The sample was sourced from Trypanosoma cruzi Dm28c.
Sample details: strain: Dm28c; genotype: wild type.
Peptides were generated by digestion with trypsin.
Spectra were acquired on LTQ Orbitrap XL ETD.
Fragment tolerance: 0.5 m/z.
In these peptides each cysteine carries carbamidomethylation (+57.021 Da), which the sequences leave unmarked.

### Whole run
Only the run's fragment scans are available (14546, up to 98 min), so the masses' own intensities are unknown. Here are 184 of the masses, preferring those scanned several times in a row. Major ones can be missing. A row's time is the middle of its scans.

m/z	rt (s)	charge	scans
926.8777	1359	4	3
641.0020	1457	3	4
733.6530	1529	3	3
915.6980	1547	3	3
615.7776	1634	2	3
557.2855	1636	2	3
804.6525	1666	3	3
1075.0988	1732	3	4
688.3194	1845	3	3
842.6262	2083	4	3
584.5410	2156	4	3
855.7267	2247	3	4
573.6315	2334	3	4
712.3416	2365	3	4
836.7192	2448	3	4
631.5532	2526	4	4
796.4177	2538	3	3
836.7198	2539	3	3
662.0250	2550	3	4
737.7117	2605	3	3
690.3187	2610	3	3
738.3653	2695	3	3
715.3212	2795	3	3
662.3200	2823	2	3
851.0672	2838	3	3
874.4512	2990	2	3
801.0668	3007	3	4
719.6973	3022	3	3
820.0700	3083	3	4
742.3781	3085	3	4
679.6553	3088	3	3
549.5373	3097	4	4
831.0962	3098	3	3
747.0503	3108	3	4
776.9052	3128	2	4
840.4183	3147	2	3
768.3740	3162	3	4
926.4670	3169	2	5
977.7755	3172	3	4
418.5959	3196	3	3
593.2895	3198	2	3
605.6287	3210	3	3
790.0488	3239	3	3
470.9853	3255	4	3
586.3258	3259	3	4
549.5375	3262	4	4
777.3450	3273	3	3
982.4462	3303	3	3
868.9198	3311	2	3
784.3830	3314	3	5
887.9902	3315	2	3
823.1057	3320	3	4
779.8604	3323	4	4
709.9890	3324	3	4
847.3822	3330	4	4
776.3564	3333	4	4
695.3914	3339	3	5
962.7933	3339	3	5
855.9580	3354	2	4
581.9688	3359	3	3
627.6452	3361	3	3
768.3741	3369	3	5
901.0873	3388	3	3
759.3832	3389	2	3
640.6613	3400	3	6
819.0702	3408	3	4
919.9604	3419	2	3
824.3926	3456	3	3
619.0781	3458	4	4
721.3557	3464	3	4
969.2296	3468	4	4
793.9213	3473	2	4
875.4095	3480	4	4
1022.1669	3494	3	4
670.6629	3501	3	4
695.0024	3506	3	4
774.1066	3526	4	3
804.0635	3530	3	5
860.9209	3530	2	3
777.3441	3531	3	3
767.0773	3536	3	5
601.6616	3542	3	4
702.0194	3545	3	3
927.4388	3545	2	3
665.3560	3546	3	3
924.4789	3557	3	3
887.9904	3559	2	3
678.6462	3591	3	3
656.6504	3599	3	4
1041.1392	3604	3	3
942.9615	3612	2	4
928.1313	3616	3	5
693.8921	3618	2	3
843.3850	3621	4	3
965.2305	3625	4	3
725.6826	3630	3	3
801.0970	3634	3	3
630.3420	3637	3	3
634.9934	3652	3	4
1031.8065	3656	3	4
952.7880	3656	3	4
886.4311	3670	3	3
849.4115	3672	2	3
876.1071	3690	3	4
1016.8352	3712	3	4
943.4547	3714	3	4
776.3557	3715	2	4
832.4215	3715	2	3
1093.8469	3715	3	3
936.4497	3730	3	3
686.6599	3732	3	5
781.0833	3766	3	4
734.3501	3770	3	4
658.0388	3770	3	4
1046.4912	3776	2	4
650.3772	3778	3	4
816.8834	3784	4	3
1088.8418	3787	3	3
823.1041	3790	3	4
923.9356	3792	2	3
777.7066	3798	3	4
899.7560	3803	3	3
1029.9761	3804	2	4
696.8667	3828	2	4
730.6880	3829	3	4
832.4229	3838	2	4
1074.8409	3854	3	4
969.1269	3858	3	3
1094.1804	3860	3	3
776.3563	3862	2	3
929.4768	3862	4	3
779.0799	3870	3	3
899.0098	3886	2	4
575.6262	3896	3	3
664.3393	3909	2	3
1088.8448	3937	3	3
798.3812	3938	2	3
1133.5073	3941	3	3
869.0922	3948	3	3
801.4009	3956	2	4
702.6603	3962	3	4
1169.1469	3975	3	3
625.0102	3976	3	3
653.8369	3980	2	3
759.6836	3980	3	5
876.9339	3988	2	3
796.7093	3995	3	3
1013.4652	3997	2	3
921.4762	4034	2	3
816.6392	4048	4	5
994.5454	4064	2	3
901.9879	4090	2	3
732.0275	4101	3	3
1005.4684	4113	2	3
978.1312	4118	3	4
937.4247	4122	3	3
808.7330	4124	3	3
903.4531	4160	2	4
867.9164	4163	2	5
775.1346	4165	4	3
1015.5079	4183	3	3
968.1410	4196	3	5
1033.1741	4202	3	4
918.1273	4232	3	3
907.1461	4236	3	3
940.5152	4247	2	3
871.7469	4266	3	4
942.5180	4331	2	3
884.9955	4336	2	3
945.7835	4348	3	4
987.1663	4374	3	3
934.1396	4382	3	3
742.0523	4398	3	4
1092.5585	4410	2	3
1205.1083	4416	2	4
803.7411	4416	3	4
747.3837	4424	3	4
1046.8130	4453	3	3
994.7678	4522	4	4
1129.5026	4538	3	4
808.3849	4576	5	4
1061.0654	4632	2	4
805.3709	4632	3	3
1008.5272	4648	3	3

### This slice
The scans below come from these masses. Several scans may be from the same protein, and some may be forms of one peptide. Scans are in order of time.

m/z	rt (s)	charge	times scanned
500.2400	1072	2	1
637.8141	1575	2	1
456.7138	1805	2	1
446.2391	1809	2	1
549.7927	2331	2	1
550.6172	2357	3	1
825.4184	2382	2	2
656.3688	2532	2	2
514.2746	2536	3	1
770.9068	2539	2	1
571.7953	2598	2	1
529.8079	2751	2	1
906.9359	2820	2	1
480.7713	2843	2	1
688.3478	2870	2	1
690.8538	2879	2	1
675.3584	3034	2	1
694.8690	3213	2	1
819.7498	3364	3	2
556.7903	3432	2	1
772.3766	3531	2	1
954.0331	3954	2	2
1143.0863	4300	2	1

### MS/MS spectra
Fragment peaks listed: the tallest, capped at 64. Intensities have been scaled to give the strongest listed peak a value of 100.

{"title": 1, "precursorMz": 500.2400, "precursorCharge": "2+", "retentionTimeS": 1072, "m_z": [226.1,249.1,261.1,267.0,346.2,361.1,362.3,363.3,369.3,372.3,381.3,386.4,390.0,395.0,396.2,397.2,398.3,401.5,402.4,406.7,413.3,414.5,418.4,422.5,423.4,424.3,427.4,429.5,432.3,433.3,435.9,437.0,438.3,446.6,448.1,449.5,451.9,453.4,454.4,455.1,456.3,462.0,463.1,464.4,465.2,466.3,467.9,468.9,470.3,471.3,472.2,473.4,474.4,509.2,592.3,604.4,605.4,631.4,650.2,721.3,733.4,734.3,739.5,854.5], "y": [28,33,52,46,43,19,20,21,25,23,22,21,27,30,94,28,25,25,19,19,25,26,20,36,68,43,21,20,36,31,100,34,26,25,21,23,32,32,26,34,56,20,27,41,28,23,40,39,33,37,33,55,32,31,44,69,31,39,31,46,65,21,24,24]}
First choice: [Acetyl]-SHEITENK
Certainty: confident
Source protein: Uncharacterized protein (TCDM_10214, V5B3K3)
Fragment annotation: 249.1 b2-H2O, 261.1 y2, 267.0 b2, 390.0 y3, 396.2 b3, 397.2 b3 13C, 435.9 y7++, 509.2 b4, 604.4 y5, 605.4 y5 13C, 733.4 y6, 734.3 y6 13C, 739.5 b6

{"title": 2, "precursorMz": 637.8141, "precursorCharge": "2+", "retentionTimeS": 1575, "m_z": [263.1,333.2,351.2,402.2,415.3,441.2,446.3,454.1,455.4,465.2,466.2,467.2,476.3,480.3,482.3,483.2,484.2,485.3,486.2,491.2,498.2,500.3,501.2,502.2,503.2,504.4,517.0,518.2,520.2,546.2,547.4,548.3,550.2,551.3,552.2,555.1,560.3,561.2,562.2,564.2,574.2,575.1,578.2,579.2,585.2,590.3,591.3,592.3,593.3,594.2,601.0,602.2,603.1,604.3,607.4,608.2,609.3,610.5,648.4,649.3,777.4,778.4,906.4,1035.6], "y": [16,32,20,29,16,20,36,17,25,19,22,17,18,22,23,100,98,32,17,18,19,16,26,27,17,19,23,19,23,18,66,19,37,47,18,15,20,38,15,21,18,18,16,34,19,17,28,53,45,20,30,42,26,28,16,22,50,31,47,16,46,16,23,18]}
First choice: [Gln->pyro-Glu]-QKEEETTLASR
Certainty: confident
Source protein: EF-hand domain-containing family member C2 (TCDM_07645, V5DA42)
Fragment annotation: 333.2 y3, 351.2 b3-H2O, 446.3 y4, 480.3 b4-H2O, 498.2 b4, 547.4 y5, 548.3 y5 13C, 609.3 b5-H2O, 648.4 y6, 649.3 y6 13C, 777.4 y7, 778.4 y7 13C, 906.4 y8, 1035.6 y9

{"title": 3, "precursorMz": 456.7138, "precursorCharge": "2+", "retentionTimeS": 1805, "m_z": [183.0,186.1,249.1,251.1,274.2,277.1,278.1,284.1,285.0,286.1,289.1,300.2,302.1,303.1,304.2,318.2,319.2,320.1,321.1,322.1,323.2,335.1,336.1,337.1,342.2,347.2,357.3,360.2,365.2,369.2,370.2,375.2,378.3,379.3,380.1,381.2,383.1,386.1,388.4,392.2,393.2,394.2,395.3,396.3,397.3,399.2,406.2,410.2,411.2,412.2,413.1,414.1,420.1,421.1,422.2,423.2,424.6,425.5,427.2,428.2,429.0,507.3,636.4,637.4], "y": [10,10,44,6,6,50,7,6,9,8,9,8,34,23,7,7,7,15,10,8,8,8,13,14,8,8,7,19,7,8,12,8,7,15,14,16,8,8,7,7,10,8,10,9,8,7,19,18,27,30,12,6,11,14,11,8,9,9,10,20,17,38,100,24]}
First choice: FEEFANR
Certainty: confident
Source protein: Uncharacterized protein (TCDM_01567, V5BYJ2)
Fragment annotation: 249.1 a2, 277.1 b2, 289.1 y2, 342.2 y3-H2O, 360.2 y3, 378.3 a3, 406.2 b3, 507.3 y4, 636.4 y5, 637.4 y5 13C

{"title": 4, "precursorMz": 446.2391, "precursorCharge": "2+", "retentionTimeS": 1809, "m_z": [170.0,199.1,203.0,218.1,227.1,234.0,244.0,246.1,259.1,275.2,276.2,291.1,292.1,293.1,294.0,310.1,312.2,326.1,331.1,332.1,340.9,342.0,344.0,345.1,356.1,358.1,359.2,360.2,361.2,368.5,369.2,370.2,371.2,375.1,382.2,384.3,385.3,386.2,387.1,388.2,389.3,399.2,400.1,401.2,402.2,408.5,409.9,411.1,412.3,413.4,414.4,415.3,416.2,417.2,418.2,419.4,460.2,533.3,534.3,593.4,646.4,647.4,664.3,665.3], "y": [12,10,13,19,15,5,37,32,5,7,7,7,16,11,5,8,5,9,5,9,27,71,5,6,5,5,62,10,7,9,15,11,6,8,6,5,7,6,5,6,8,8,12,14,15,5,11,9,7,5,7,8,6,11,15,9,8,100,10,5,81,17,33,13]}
First choice: NMITGVTR
Certainty: confident
Source protein: Putative 60S ribosomal protein L9 (C3747_104g112, A0A2V2ULX3)
Fragment annotation: 218.1 a2, 246.1 b2, 259.1 y2-NH3, 276.2 y2, 331.1 a3, 358.1 y3-NH3, 359.2 b3, 360.2 b3 13C, 375.1 y3, 389.3 y7++, 415.3 y4-NH3, 460.2 b4, 533.3 y5, 534.3 y5 13C, 646.4 y6, 647.4 y6 13C

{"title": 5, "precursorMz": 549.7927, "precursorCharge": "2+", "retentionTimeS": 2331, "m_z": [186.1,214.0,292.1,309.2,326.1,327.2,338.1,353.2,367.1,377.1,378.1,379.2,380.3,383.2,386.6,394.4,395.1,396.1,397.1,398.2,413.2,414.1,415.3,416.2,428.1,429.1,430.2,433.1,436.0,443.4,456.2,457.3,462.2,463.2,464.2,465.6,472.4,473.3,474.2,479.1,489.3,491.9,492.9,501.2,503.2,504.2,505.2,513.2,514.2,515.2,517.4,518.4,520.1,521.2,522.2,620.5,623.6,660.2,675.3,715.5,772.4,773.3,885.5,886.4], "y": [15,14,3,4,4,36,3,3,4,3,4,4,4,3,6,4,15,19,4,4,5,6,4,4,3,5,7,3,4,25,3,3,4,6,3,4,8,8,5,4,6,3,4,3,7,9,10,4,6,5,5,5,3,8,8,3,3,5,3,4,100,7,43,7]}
First choice: NVLPEEIER
Certainty: probable
Source protein: Uncharacterized protein (TCDM_01567, V5BYJ2)
Fragment annotation: 186.1 a2, 214.0 b2, 309.2 b3-H2O, 327.2 b3, 443.4 y7++, 675.3 y5, 772.4 y6, 773.3 y6 13C, 885.5 y7, 886.4 y7 13C

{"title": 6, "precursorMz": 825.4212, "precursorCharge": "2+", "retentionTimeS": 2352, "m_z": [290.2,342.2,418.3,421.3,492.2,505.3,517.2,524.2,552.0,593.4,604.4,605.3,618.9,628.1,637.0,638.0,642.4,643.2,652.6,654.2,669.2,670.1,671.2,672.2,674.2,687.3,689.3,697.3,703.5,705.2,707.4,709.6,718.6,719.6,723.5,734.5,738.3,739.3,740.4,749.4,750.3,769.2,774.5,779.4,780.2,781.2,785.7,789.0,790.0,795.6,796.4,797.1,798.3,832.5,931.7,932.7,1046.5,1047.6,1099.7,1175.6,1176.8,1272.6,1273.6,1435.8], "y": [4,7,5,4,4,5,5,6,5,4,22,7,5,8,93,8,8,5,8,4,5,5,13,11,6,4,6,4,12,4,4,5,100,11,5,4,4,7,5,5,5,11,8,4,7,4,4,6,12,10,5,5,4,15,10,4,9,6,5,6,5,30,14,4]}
First choice: ITYPEDVEVSVKDR
Certainty: confident
Source protein: Putative 60S ribosomal protein L9 (C3747_104g112, A0A2V2ULX3)
Fragment annotation: 290.2 y2, 418.3 y3, 517.2 y4, 604.4 b5 or y5, 628.1 y11-H2O++, 637.0 y11++, 703.5 y6, 718.6 y12++, 769.2 y13++, 832.5 y7, 931.7 y8, 932.7 y8 13C, 1046.5 b9 or y9, 1175.6 y10, 1272.6 y11, 1273.6 y11 13C, 1435.8 y12

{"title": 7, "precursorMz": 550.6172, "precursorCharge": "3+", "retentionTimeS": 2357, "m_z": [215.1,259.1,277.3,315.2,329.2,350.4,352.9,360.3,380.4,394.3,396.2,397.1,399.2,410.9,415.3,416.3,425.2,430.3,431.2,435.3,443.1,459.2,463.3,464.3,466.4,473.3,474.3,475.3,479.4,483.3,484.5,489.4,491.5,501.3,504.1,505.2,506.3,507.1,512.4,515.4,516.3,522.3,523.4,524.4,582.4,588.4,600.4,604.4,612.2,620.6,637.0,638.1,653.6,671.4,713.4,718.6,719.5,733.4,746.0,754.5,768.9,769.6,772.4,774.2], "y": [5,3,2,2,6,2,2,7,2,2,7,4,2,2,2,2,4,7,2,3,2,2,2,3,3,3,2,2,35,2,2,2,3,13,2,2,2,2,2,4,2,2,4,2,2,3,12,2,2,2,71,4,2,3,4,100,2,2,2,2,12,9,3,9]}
The same neutral mass as scan 6, in a different charge state and at about the same time. Recurring here: scan 6's y11++, y12++ and y13++.
First choice: ITYPEDVEVSVKDR
Certainty: confident
Source protein: Putative 60S ribosomal protein L9 (C3747_104g112, A0A2V2ULX3)
Fragment annotation: 215.1 b2, 466.4 y8++, 479.4 y12+++, 588.4 y10++, 637.0 y11++, 718.6 y12++, 768.9 y13++

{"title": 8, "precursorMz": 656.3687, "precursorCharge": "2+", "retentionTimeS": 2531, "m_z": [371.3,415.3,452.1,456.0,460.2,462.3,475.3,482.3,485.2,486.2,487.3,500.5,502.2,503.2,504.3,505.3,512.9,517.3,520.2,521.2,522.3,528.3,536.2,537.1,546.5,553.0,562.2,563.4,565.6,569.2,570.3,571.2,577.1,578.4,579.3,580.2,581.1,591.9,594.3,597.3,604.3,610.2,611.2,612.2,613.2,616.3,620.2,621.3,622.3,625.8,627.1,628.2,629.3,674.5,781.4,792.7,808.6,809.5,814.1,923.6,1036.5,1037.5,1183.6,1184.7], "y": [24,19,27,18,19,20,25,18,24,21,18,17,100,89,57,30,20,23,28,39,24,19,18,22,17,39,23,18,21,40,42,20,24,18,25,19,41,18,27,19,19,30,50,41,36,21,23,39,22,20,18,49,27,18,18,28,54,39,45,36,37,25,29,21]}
First choice: KFLDGIYVQTK
Certainty: confident
Source protein: Putative 60S ribosomal protein L9 (C3747_104g112, A0A2V2ULX3)
Fragment annotation: 371.3 b3-H2O, 462.3 y8++, 475.3 y4, 674.5 b6, 808.6 y7, 923.6 y8, 1036.5 y9, 1037.5 y9 13C, 1183.6 y10, 1184.7 y10 13C

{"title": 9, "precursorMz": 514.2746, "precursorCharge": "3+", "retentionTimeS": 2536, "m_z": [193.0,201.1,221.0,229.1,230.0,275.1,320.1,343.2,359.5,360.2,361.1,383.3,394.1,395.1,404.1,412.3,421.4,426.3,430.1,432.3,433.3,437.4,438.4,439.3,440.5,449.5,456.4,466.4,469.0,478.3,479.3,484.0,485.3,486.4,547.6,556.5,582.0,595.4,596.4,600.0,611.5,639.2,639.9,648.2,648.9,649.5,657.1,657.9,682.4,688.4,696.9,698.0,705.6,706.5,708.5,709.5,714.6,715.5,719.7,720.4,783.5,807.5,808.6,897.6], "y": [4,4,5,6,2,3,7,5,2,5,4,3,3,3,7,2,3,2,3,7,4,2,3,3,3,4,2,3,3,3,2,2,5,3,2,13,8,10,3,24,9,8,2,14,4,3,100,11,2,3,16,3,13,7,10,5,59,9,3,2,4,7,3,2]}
First choice: IDNSTINTALSHVR
Certainty: confident
Source protein: Putative 60S ribosomal protein L9 (C3747_104g112, A0A2V2ULX3)
Fragment annotation: 201.1 a2, 229.1 b2, 343.2 b3, 556.5 y10++, 600.0 y11++, 611.5 y5, 648.2 y12-H2O++ or y12-NH3++, 657.1 y12++, 682.4 y6, 705.6 y13-H2O++, 714.6 y13++, 783.5 y7, 897.6 y8

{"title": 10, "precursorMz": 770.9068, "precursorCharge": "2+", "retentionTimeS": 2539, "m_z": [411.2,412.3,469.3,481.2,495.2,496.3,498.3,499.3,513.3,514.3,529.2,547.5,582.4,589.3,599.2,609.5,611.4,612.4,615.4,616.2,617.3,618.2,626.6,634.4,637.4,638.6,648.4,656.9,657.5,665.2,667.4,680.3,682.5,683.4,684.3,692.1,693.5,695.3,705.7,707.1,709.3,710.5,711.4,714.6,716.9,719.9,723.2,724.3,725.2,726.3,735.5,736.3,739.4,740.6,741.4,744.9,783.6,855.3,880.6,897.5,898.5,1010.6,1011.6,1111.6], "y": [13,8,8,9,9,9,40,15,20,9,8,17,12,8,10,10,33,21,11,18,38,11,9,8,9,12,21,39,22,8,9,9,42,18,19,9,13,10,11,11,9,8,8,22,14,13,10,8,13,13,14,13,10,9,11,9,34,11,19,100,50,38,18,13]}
The same neutral mass as scan 9, in a different charge state and at about the same time. Recurring here: scan 9's y5, y6, y7, y8, y12++ and y13++.
First choice: IDNSTINTALSHVR
Certainty: confident
Source protein: Putative 60S ribosomal protein L9 (C3747_104g112, A0A2V2ULX3)
Fragment annotation: 411.2 y3, 498.3 y4, 499.3 y4 13C, 513.3 b5-H2O, 611.4 y5, 634.4 b12++, 656.9 y12++, 682.5 y6, 683.4 y6 13C, 714.6 y13++, 741.4 b7-NH3, 783.6 y7, 897.5 y8, 898.5 y8 13C, 1010.6 y9, 1011.6 y9 13C, 1111.6 y10

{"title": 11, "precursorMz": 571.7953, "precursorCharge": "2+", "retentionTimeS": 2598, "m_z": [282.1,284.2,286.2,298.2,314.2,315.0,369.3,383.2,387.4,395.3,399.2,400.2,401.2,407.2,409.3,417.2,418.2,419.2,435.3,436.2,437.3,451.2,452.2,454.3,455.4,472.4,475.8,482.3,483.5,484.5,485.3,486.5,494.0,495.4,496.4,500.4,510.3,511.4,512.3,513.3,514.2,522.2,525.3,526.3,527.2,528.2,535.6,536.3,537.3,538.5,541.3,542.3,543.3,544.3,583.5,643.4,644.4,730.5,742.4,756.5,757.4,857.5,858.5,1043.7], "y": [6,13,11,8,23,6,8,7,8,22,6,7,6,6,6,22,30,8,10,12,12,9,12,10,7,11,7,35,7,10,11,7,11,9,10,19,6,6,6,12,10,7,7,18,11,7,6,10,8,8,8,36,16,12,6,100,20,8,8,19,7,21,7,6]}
First choice: VGETITFYGR
Certainty: confident
Source protein: EF-hand domain-containing family member C2 (TCDM_07645, V5DA42)
Fragment annotation: 286.2 b3, 369.3 b4-H2O, 387.4 b4, 395.3 y3, 472.4 a5, 482.3 b5-H2O, 494.0 y8++, 500.4 b5, 525.3 y4-NH3, 542.3 y4, 543.3 y4 13C, 583.5 b6-H2O, 643.4 y5, 644.4 y5 13C, 730.5 b7-H2O, 756.5 y6, 757.4 y6 13C, 857.5 y7, 858.5 y7 13C, 1043.7 y9

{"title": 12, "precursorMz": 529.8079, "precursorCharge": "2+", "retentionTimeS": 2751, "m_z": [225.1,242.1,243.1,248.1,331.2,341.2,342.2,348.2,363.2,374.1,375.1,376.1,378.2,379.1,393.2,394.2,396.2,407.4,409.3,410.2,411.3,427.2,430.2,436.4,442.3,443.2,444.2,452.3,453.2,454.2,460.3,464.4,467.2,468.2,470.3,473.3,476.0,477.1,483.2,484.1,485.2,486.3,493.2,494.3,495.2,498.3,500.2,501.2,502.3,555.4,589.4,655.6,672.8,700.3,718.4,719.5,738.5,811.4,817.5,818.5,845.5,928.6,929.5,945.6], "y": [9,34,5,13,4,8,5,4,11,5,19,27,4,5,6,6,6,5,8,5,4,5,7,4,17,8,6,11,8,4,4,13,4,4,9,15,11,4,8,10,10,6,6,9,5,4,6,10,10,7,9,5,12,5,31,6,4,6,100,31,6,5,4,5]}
First choice: IQVELLDTK
Certainty: possible
Runners-up: LQVELLDTK - possible
The sequence fits with Ile and with Leu.
Source protein: Uncharacterized protein (TCDM_01567, V5BYJ2)
Fragment annotation under the best match: 225.1 b2-NH3, 242.1 b2, 248.1 y2, 341.2 b3, 363.2 y3, 409.3 y7++, 442.3 a4, 452.3 b4-H2O, 464.4 y8-H2O++, 470.3 b4, 473.3 y8++, 555.4 a5, 589.4 y5, 700.3 y6-H2O, 718.4 y6, 719.5 y6 13C, 811.4 b7, 817.5 y7, 818.5 y7 13C, 928.6 y8-NH3, 945.6 y8

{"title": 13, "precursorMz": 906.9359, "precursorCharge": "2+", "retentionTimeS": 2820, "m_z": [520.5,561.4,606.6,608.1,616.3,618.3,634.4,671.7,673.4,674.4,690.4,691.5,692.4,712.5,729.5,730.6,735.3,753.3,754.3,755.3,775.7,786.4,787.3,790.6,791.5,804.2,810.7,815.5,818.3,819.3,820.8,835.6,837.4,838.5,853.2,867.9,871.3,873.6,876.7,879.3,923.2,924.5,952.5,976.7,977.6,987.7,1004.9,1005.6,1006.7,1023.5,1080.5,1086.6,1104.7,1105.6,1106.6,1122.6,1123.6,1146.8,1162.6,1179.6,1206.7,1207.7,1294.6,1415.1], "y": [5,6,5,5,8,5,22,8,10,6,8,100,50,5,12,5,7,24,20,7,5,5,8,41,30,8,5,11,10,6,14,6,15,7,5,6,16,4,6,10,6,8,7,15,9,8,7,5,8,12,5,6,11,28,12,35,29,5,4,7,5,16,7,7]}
First choice: AVADYSTESVVGPNEFK
Certainty: confident
Source protein: EF-hand domain-containing family member C2 (TCDM_07645, V5DA42)
Fragment annotation: 634.4 y5, 673.4 y6-H2O, 690.4 b7-H2O, 691.5 y6, 692.4 y6 13C, 790.6 y7, 837.4 b8, 838.5 b8 13C, 924.5 b9, 976.7 y9, 977.6 y9 13C, 1005.6 b10-H2O, 1023.5 b10, 1104.7 b11-H2O, 1105.6 y10, 1106.6 y10 13C, 1122.6 b11, 1123.6 b11 13C, 1179.6 b12, 1206.7 y11

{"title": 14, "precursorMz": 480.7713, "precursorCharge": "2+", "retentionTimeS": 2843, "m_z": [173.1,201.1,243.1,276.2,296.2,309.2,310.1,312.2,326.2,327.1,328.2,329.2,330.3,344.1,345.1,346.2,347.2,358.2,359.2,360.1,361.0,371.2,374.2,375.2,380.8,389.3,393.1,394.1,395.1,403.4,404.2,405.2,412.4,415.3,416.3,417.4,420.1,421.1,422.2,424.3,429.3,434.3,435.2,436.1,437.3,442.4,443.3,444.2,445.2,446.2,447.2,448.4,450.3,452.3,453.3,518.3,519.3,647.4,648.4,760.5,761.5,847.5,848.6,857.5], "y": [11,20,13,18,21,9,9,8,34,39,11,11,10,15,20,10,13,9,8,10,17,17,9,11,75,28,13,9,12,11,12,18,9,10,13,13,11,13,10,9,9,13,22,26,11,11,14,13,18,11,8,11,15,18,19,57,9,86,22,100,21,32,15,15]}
First choice: LSLEELTR
Certainty: confident
Source protein: EF-hand domain-containing family member C2 (TCDM_07645, V5DA42)
Fragment annotation: 173.1 a2, 201.1 b2, 276.2 y2, 296.2 b3-H2O, 380.8 y6++, 389.3 y3, 424.3 y7++, 443.3 b4, 518.3 y4, 519.3 y4 13C, 647.4 y5, 648.4 y5 13C, 760.5 y6, 761.5 y6 13C, 847.5 y7, 848.6 y7 13C

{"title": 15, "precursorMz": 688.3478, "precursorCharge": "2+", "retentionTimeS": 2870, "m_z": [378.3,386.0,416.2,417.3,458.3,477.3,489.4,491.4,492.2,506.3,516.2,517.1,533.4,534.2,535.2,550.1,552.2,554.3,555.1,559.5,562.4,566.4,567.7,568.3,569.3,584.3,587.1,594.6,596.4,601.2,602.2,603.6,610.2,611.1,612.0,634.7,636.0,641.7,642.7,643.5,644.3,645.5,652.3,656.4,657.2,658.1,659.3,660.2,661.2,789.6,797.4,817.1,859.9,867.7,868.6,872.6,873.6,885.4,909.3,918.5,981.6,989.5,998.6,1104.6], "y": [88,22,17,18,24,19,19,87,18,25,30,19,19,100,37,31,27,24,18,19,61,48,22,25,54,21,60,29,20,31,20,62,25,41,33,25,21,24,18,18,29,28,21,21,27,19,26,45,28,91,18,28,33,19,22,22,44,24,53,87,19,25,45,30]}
First choice: GITDAELNALCAK
Certainty: confident
Source protein: EF-hand domain-containing family member C2 (TCDM_07645, V5DA42)
Fragment annotation: 378.3 y3, 458.3 b5, 491.4 y4, 492.2 y4 13C, 562.4 y5, 569.3 b6-H2O, 603.6 y11++, 659.3 y6-NH3, 660.2 y12++, 789.6 y7, 797.4 b8-NH3, 885.4 b9, 918.5 y8, 981.6 b10-NH3, 989.5 y9, 998.6 b10, 1104.6 y10

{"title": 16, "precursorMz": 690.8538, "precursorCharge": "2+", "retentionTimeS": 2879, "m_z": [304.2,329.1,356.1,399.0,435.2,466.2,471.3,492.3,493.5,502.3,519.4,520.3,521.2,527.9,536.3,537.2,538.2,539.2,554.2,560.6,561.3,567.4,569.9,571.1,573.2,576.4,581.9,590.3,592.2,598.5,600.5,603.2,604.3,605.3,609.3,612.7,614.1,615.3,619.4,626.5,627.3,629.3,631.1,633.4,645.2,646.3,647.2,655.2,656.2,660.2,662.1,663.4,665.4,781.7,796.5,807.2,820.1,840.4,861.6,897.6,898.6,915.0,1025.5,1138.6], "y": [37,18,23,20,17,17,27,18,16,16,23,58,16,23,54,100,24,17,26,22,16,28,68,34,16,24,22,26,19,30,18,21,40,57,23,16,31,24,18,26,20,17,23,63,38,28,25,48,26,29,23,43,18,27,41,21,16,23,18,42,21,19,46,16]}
First choice: EILGATYITDER
Certainty: confident
Source protein: Fatty acid desaturase (TCDM_09345, V5BA48)
Fragment annotation: 304.2 y2, 356.1 b3, 399.0 y6++, 466.2 b5-H2O, 520.3 y4, 521.2 y4 13C, 567.4 b6-H2O, 569.9 y10++, 626.5 y11++, 633.4 y5, 796.5 y6, 861.6 b8, 897.6 y7, 898.6 y7 13C, 1025.5 y9, 1138.6 y10

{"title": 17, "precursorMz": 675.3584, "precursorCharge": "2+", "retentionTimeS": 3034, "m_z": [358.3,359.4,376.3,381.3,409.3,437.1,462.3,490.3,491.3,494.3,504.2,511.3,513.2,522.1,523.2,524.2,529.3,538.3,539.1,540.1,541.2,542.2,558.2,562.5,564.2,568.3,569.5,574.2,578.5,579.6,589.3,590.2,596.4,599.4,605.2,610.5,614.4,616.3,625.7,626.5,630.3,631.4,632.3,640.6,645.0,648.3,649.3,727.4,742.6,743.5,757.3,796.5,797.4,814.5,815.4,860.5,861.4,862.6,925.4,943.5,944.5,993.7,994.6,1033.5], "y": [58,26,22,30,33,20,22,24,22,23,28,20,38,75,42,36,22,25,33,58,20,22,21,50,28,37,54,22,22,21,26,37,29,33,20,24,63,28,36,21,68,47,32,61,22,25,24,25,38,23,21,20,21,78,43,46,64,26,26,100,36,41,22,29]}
First choice: no reliable match

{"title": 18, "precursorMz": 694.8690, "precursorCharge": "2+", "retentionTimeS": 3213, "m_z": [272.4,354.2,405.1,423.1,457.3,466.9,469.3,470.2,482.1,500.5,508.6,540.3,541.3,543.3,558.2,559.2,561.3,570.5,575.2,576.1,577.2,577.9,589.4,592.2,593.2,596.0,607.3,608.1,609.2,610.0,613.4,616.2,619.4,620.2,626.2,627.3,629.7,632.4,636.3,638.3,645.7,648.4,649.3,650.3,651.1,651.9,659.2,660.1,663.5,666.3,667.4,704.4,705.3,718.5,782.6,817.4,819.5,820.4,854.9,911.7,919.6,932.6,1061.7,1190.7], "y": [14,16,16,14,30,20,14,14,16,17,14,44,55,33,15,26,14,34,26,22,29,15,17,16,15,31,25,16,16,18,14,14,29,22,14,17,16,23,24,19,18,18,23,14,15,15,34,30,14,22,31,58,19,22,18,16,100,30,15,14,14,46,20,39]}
First choice: VVEEIDPEFALK
Certainty: confident
Source protein: IFT80/172/WDR35 TPR domain-containing protein (TCDM_09027, V5BAY3)
Fragment annotation: 457.3 b4, 466.9 y8++, 570.5 b5, 589.4 y5-H2O, 596.0 y10++, 607.3 y5, 667.4 b6-H2O, 704.4 y6, 705.3 y6 13C, 782.6 b7, 819.5 y7, 820.4 y7 13C, 911.7 b8, 932.6 y8, 1061.7 y9, 1190.7 y10

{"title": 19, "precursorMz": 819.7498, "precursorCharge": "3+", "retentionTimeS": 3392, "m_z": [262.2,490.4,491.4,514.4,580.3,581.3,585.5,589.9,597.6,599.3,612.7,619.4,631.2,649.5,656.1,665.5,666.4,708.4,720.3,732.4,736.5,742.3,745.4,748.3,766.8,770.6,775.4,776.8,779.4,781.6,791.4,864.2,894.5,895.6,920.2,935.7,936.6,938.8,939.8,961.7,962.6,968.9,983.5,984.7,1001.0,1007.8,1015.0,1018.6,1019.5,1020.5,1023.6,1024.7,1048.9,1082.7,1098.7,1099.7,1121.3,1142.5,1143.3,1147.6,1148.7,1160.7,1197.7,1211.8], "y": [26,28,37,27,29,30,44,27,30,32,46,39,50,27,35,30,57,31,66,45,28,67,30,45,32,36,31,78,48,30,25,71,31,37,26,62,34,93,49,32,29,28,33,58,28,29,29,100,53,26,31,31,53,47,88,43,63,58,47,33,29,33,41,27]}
First choice: TDPTVVKDELVLEGNDLEEVSR
Certainty: confident
Source protein: Putative 60S ribosomal protein L9 (C3747_104g112, A0A2V2ULX3)
Fragment annotation: 262.2 y2, 490.4 y4, 514.4 b5, 599.3 b11++, 619.4 y5, 631.2 y11++, 656.1 b12++, 732.4 y6, 920.2 b17++, 961.7 y8, 984.7 b18++, 1018.6 y9, 1019.5 y9 13C, 1098.7 b10 or b20++, 1121.3 y20++, 1142.5 b21++, 1147.6 y10, 1148.7 y10 13C, 1197.7 b11

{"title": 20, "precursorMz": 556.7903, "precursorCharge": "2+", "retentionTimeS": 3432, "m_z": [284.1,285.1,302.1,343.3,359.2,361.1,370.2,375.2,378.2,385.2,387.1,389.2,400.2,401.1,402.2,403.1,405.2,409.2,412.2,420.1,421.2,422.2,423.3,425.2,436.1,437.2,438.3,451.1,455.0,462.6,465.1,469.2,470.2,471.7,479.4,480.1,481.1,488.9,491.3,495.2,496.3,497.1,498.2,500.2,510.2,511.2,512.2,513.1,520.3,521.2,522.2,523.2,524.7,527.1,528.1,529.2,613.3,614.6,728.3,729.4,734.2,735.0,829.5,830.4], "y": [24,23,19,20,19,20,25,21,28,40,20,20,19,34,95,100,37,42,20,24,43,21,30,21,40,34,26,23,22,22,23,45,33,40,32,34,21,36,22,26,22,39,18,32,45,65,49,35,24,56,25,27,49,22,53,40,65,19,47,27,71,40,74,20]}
First choice: GLITDGFFSR
Certainty: confident
Source protein: Uncharacterized protein (TCDM_10214, V5B3K3)
Fragment annotation: 284.1 b3, 385.2 b4, 409.2 y3, 471.7 y8++, 500.2 b5, 613.3 y5, 728.3 y6, 729.4 y6 13C, 829.5 y7, 830.4 y7 13C

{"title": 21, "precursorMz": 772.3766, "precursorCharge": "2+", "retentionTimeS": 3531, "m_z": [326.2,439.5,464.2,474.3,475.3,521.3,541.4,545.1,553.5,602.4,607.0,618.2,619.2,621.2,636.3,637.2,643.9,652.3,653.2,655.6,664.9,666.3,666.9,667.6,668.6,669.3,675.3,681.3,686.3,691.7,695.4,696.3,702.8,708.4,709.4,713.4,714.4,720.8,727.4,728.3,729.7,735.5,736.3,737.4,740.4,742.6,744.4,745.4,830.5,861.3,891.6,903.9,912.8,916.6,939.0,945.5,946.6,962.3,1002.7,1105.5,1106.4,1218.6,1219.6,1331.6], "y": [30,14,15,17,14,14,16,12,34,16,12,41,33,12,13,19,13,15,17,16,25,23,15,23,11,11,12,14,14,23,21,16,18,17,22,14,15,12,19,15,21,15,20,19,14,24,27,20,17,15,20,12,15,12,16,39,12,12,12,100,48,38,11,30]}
First choice: LVLICDYDEFTR
Certainty: confident
Source protein: EF-hand domain-containing family member C2 (TCDM_07645, V5DA42)
Fragment annotation: 326.2 b3, 439.5 b4, 553.5 y8++, 714.4 b6, 830.5 y6, 945.5 y7, 946.6 y7 13C, 1105.5 y8, 1106.4 y8 13C, 1218.6 y9, 1219.6 y9 13C, 1331.6 y10

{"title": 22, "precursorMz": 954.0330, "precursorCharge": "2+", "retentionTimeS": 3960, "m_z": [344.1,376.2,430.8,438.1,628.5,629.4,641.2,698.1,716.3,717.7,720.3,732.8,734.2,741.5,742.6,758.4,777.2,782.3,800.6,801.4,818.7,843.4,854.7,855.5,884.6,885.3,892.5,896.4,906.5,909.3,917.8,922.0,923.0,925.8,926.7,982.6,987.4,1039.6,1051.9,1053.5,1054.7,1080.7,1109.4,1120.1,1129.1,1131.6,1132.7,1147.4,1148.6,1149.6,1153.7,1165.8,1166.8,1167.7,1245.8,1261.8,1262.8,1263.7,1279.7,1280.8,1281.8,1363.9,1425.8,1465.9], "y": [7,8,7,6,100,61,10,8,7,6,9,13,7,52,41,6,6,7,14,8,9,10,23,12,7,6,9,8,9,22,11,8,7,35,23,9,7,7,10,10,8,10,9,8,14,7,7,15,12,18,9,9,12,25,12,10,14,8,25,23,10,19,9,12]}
First choice: SIAADSPLNIALLPEQVR
Certainty: probable
Source protein: EF-hand domain-containing family member C2 (TCDM_07645, V5DA42)
Fragment annotation: 628.5 y5, 741.5 y6, 818.7 y15++, 854.7 y7, 855.5 y7 13C, 925.8 y8, 926.7 y8 13C, 982.6 b10, 1053.5 b11, 1166.8 b12, 1261.8 b13-H2O, 1262.8 b13-NH3, 1263.7 b13-NH3 13C, 1279.7 b13, 1280.8 b13 13C

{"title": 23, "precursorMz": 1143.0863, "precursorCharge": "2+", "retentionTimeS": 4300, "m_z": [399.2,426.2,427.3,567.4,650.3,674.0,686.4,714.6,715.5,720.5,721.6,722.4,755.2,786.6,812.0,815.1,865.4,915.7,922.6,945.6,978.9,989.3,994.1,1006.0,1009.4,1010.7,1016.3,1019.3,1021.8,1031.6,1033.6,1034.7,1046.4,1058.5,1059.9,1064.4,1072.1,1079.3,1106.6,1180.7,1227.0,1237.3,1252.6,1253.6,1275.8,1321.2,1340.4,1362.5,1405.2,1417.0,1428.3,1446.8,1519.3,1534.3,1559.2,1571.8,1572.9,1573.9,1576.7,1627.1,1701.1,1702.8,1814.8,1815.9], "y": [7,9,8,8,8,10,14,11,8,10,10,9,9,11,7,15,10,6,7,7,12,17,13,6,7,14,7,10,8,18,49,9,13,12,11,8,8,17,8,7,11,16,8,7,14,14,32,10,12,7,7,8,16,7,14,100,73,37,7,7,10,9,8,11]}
First choice: EGGVELEPAQELPTDAFTLLR
Certainty: probable
Source protein: EF-hand domain-containing family member C2 (TCDM_07645, V5DA42)
Fragment annotation: 567.4 b6-H2O, 686.4 a7, 714.6 b7, 720.5 y6, 786.6 y14++, 1010.7 b10, 1021.8 y18++, 1033.6 y9, 1034.7 y9 13C, 1252.6 b12, 1253.6 b12 13C, 1275.8 y11, 1571.8 y14, 1572.9 y14 13C, 1701.1 y15

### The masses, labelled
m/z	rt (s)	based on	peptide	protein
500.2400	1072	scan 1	[Acetyl]-SHEITENK	Uncharacterized protein (V5B3K3)
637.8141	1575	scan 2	[Gln->pyro-Glu]-QKEEETTLASR	EF-hand domain-containing family member C2 (V5DA42)
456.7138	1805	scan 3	FEEFANR	Uncharacterized protein (V5BYJ2)
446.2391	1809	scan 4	NMITGVTR	Putative 60S ribosomal protein L9 (A0A2V2ULX3)
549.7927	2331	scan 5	NVLPEEIER	Uncharacterized protein (V5BYJ2)
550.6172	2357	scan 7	ITYPEDVEVSVKDR	Putative 60S ribosomal protein L9 (A0A2V2ULX3)
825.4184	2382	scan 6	ITYPEDVEVSVKDR	Putative 60S ribosomal protein L9 (A0A2V2ULX3)
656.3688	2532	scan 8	KFLDGIYVQTK	Putative 60S ribosomal protein L9 (A0A2V2ULX3)
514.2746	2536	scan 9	IDNSTINTALSHVR	Putative 60S ribosomal protein L9 (A0A2V2ULX3)
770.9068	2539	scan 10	IDNSTINTALSHVR	Putative 60S ribosomal protein L9 (A0A2V2ULX3)
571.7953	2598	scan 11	VGETITFYGR	EF-hand domain-containing family member C2 (V5DA42)
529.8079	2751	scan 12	IQVELLDTK (I or L uncertain)	Uncharacterized protein (V5BYJ2)
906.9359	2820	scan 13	AVADYSTESVVGPNEFK	EF-hand domain-containing family member C2 (V5DA42)
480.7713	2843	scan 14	LSLEELTR	EF-hand domain-containing family member C2 (V5DA42)
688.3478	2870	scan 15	GITDAELNALCAK	EF-hand domain-containing family member C2 (V5DA42)
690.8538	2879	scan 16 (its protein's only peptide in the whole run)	EILGATYITDER	Fatty acid desaturase (V5BA48) (rests on one peptide)
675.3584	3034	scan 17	unknown	-
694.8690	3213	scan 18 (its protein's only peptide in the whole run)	VVEEIDPEFALK	IFT80/172/WDR35 TPR domain-containing protein (V5BAY3) (rests on one peptide)
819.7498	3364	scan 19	TDPTVVKDELVLEGNDLEEVSR	Putative 60S ribosomal protein L9 (A0A2V2ULX3)
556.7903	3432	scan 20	GLITDGFFSR	Uncharacterized protein (V5B3K3)
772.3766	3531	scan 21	LVLICDYDEFTR	EF-hand domain-containing family member C2 (V5DA42)
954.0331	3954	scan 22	SIAADSPLNIALLPEQVR	EF-hand domain-containing family member C2 (V5DA42)
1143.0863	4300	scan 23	EGGVELEPAQELPTDAFTLLR	EF-hand domain-containing family member C2 (V5DA42)

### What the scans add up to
- Scans 1 and 20: 2 peptides of Uncharacterized protein (TCDM_10214, V5B3K3). These scans cover residues 38-45 and 200-209 of its 287 residues.
- Scans 2, 11, 13, 14, 15, 21, 22 and 23: 8 peptides of EF-hand domain-containing family member C2 (TCDM_07645, V5DA42). These scans cover residues 172-181, 198-218, 230-247, 359-370, 651-661, 683-699, 710-722 and 731-738 of its 759 residues.
- Scans 3, 5 and 12: 3 peptides of Uncharacterized protein (TCDM_01567, V5BYJ2). These scans cover residues 89-95, 102-110 and 215-223 of its 333 residues.
- Scans 4, 6, 7, 8, 9, 10 and 19: 5 peptides of Putative 60S ribosomal protein L9 (C3747_104g112, A0A2V2ULX3). These scans cover residues 9-22, 63-84, 133-154 and 172-182 of its 189 residues.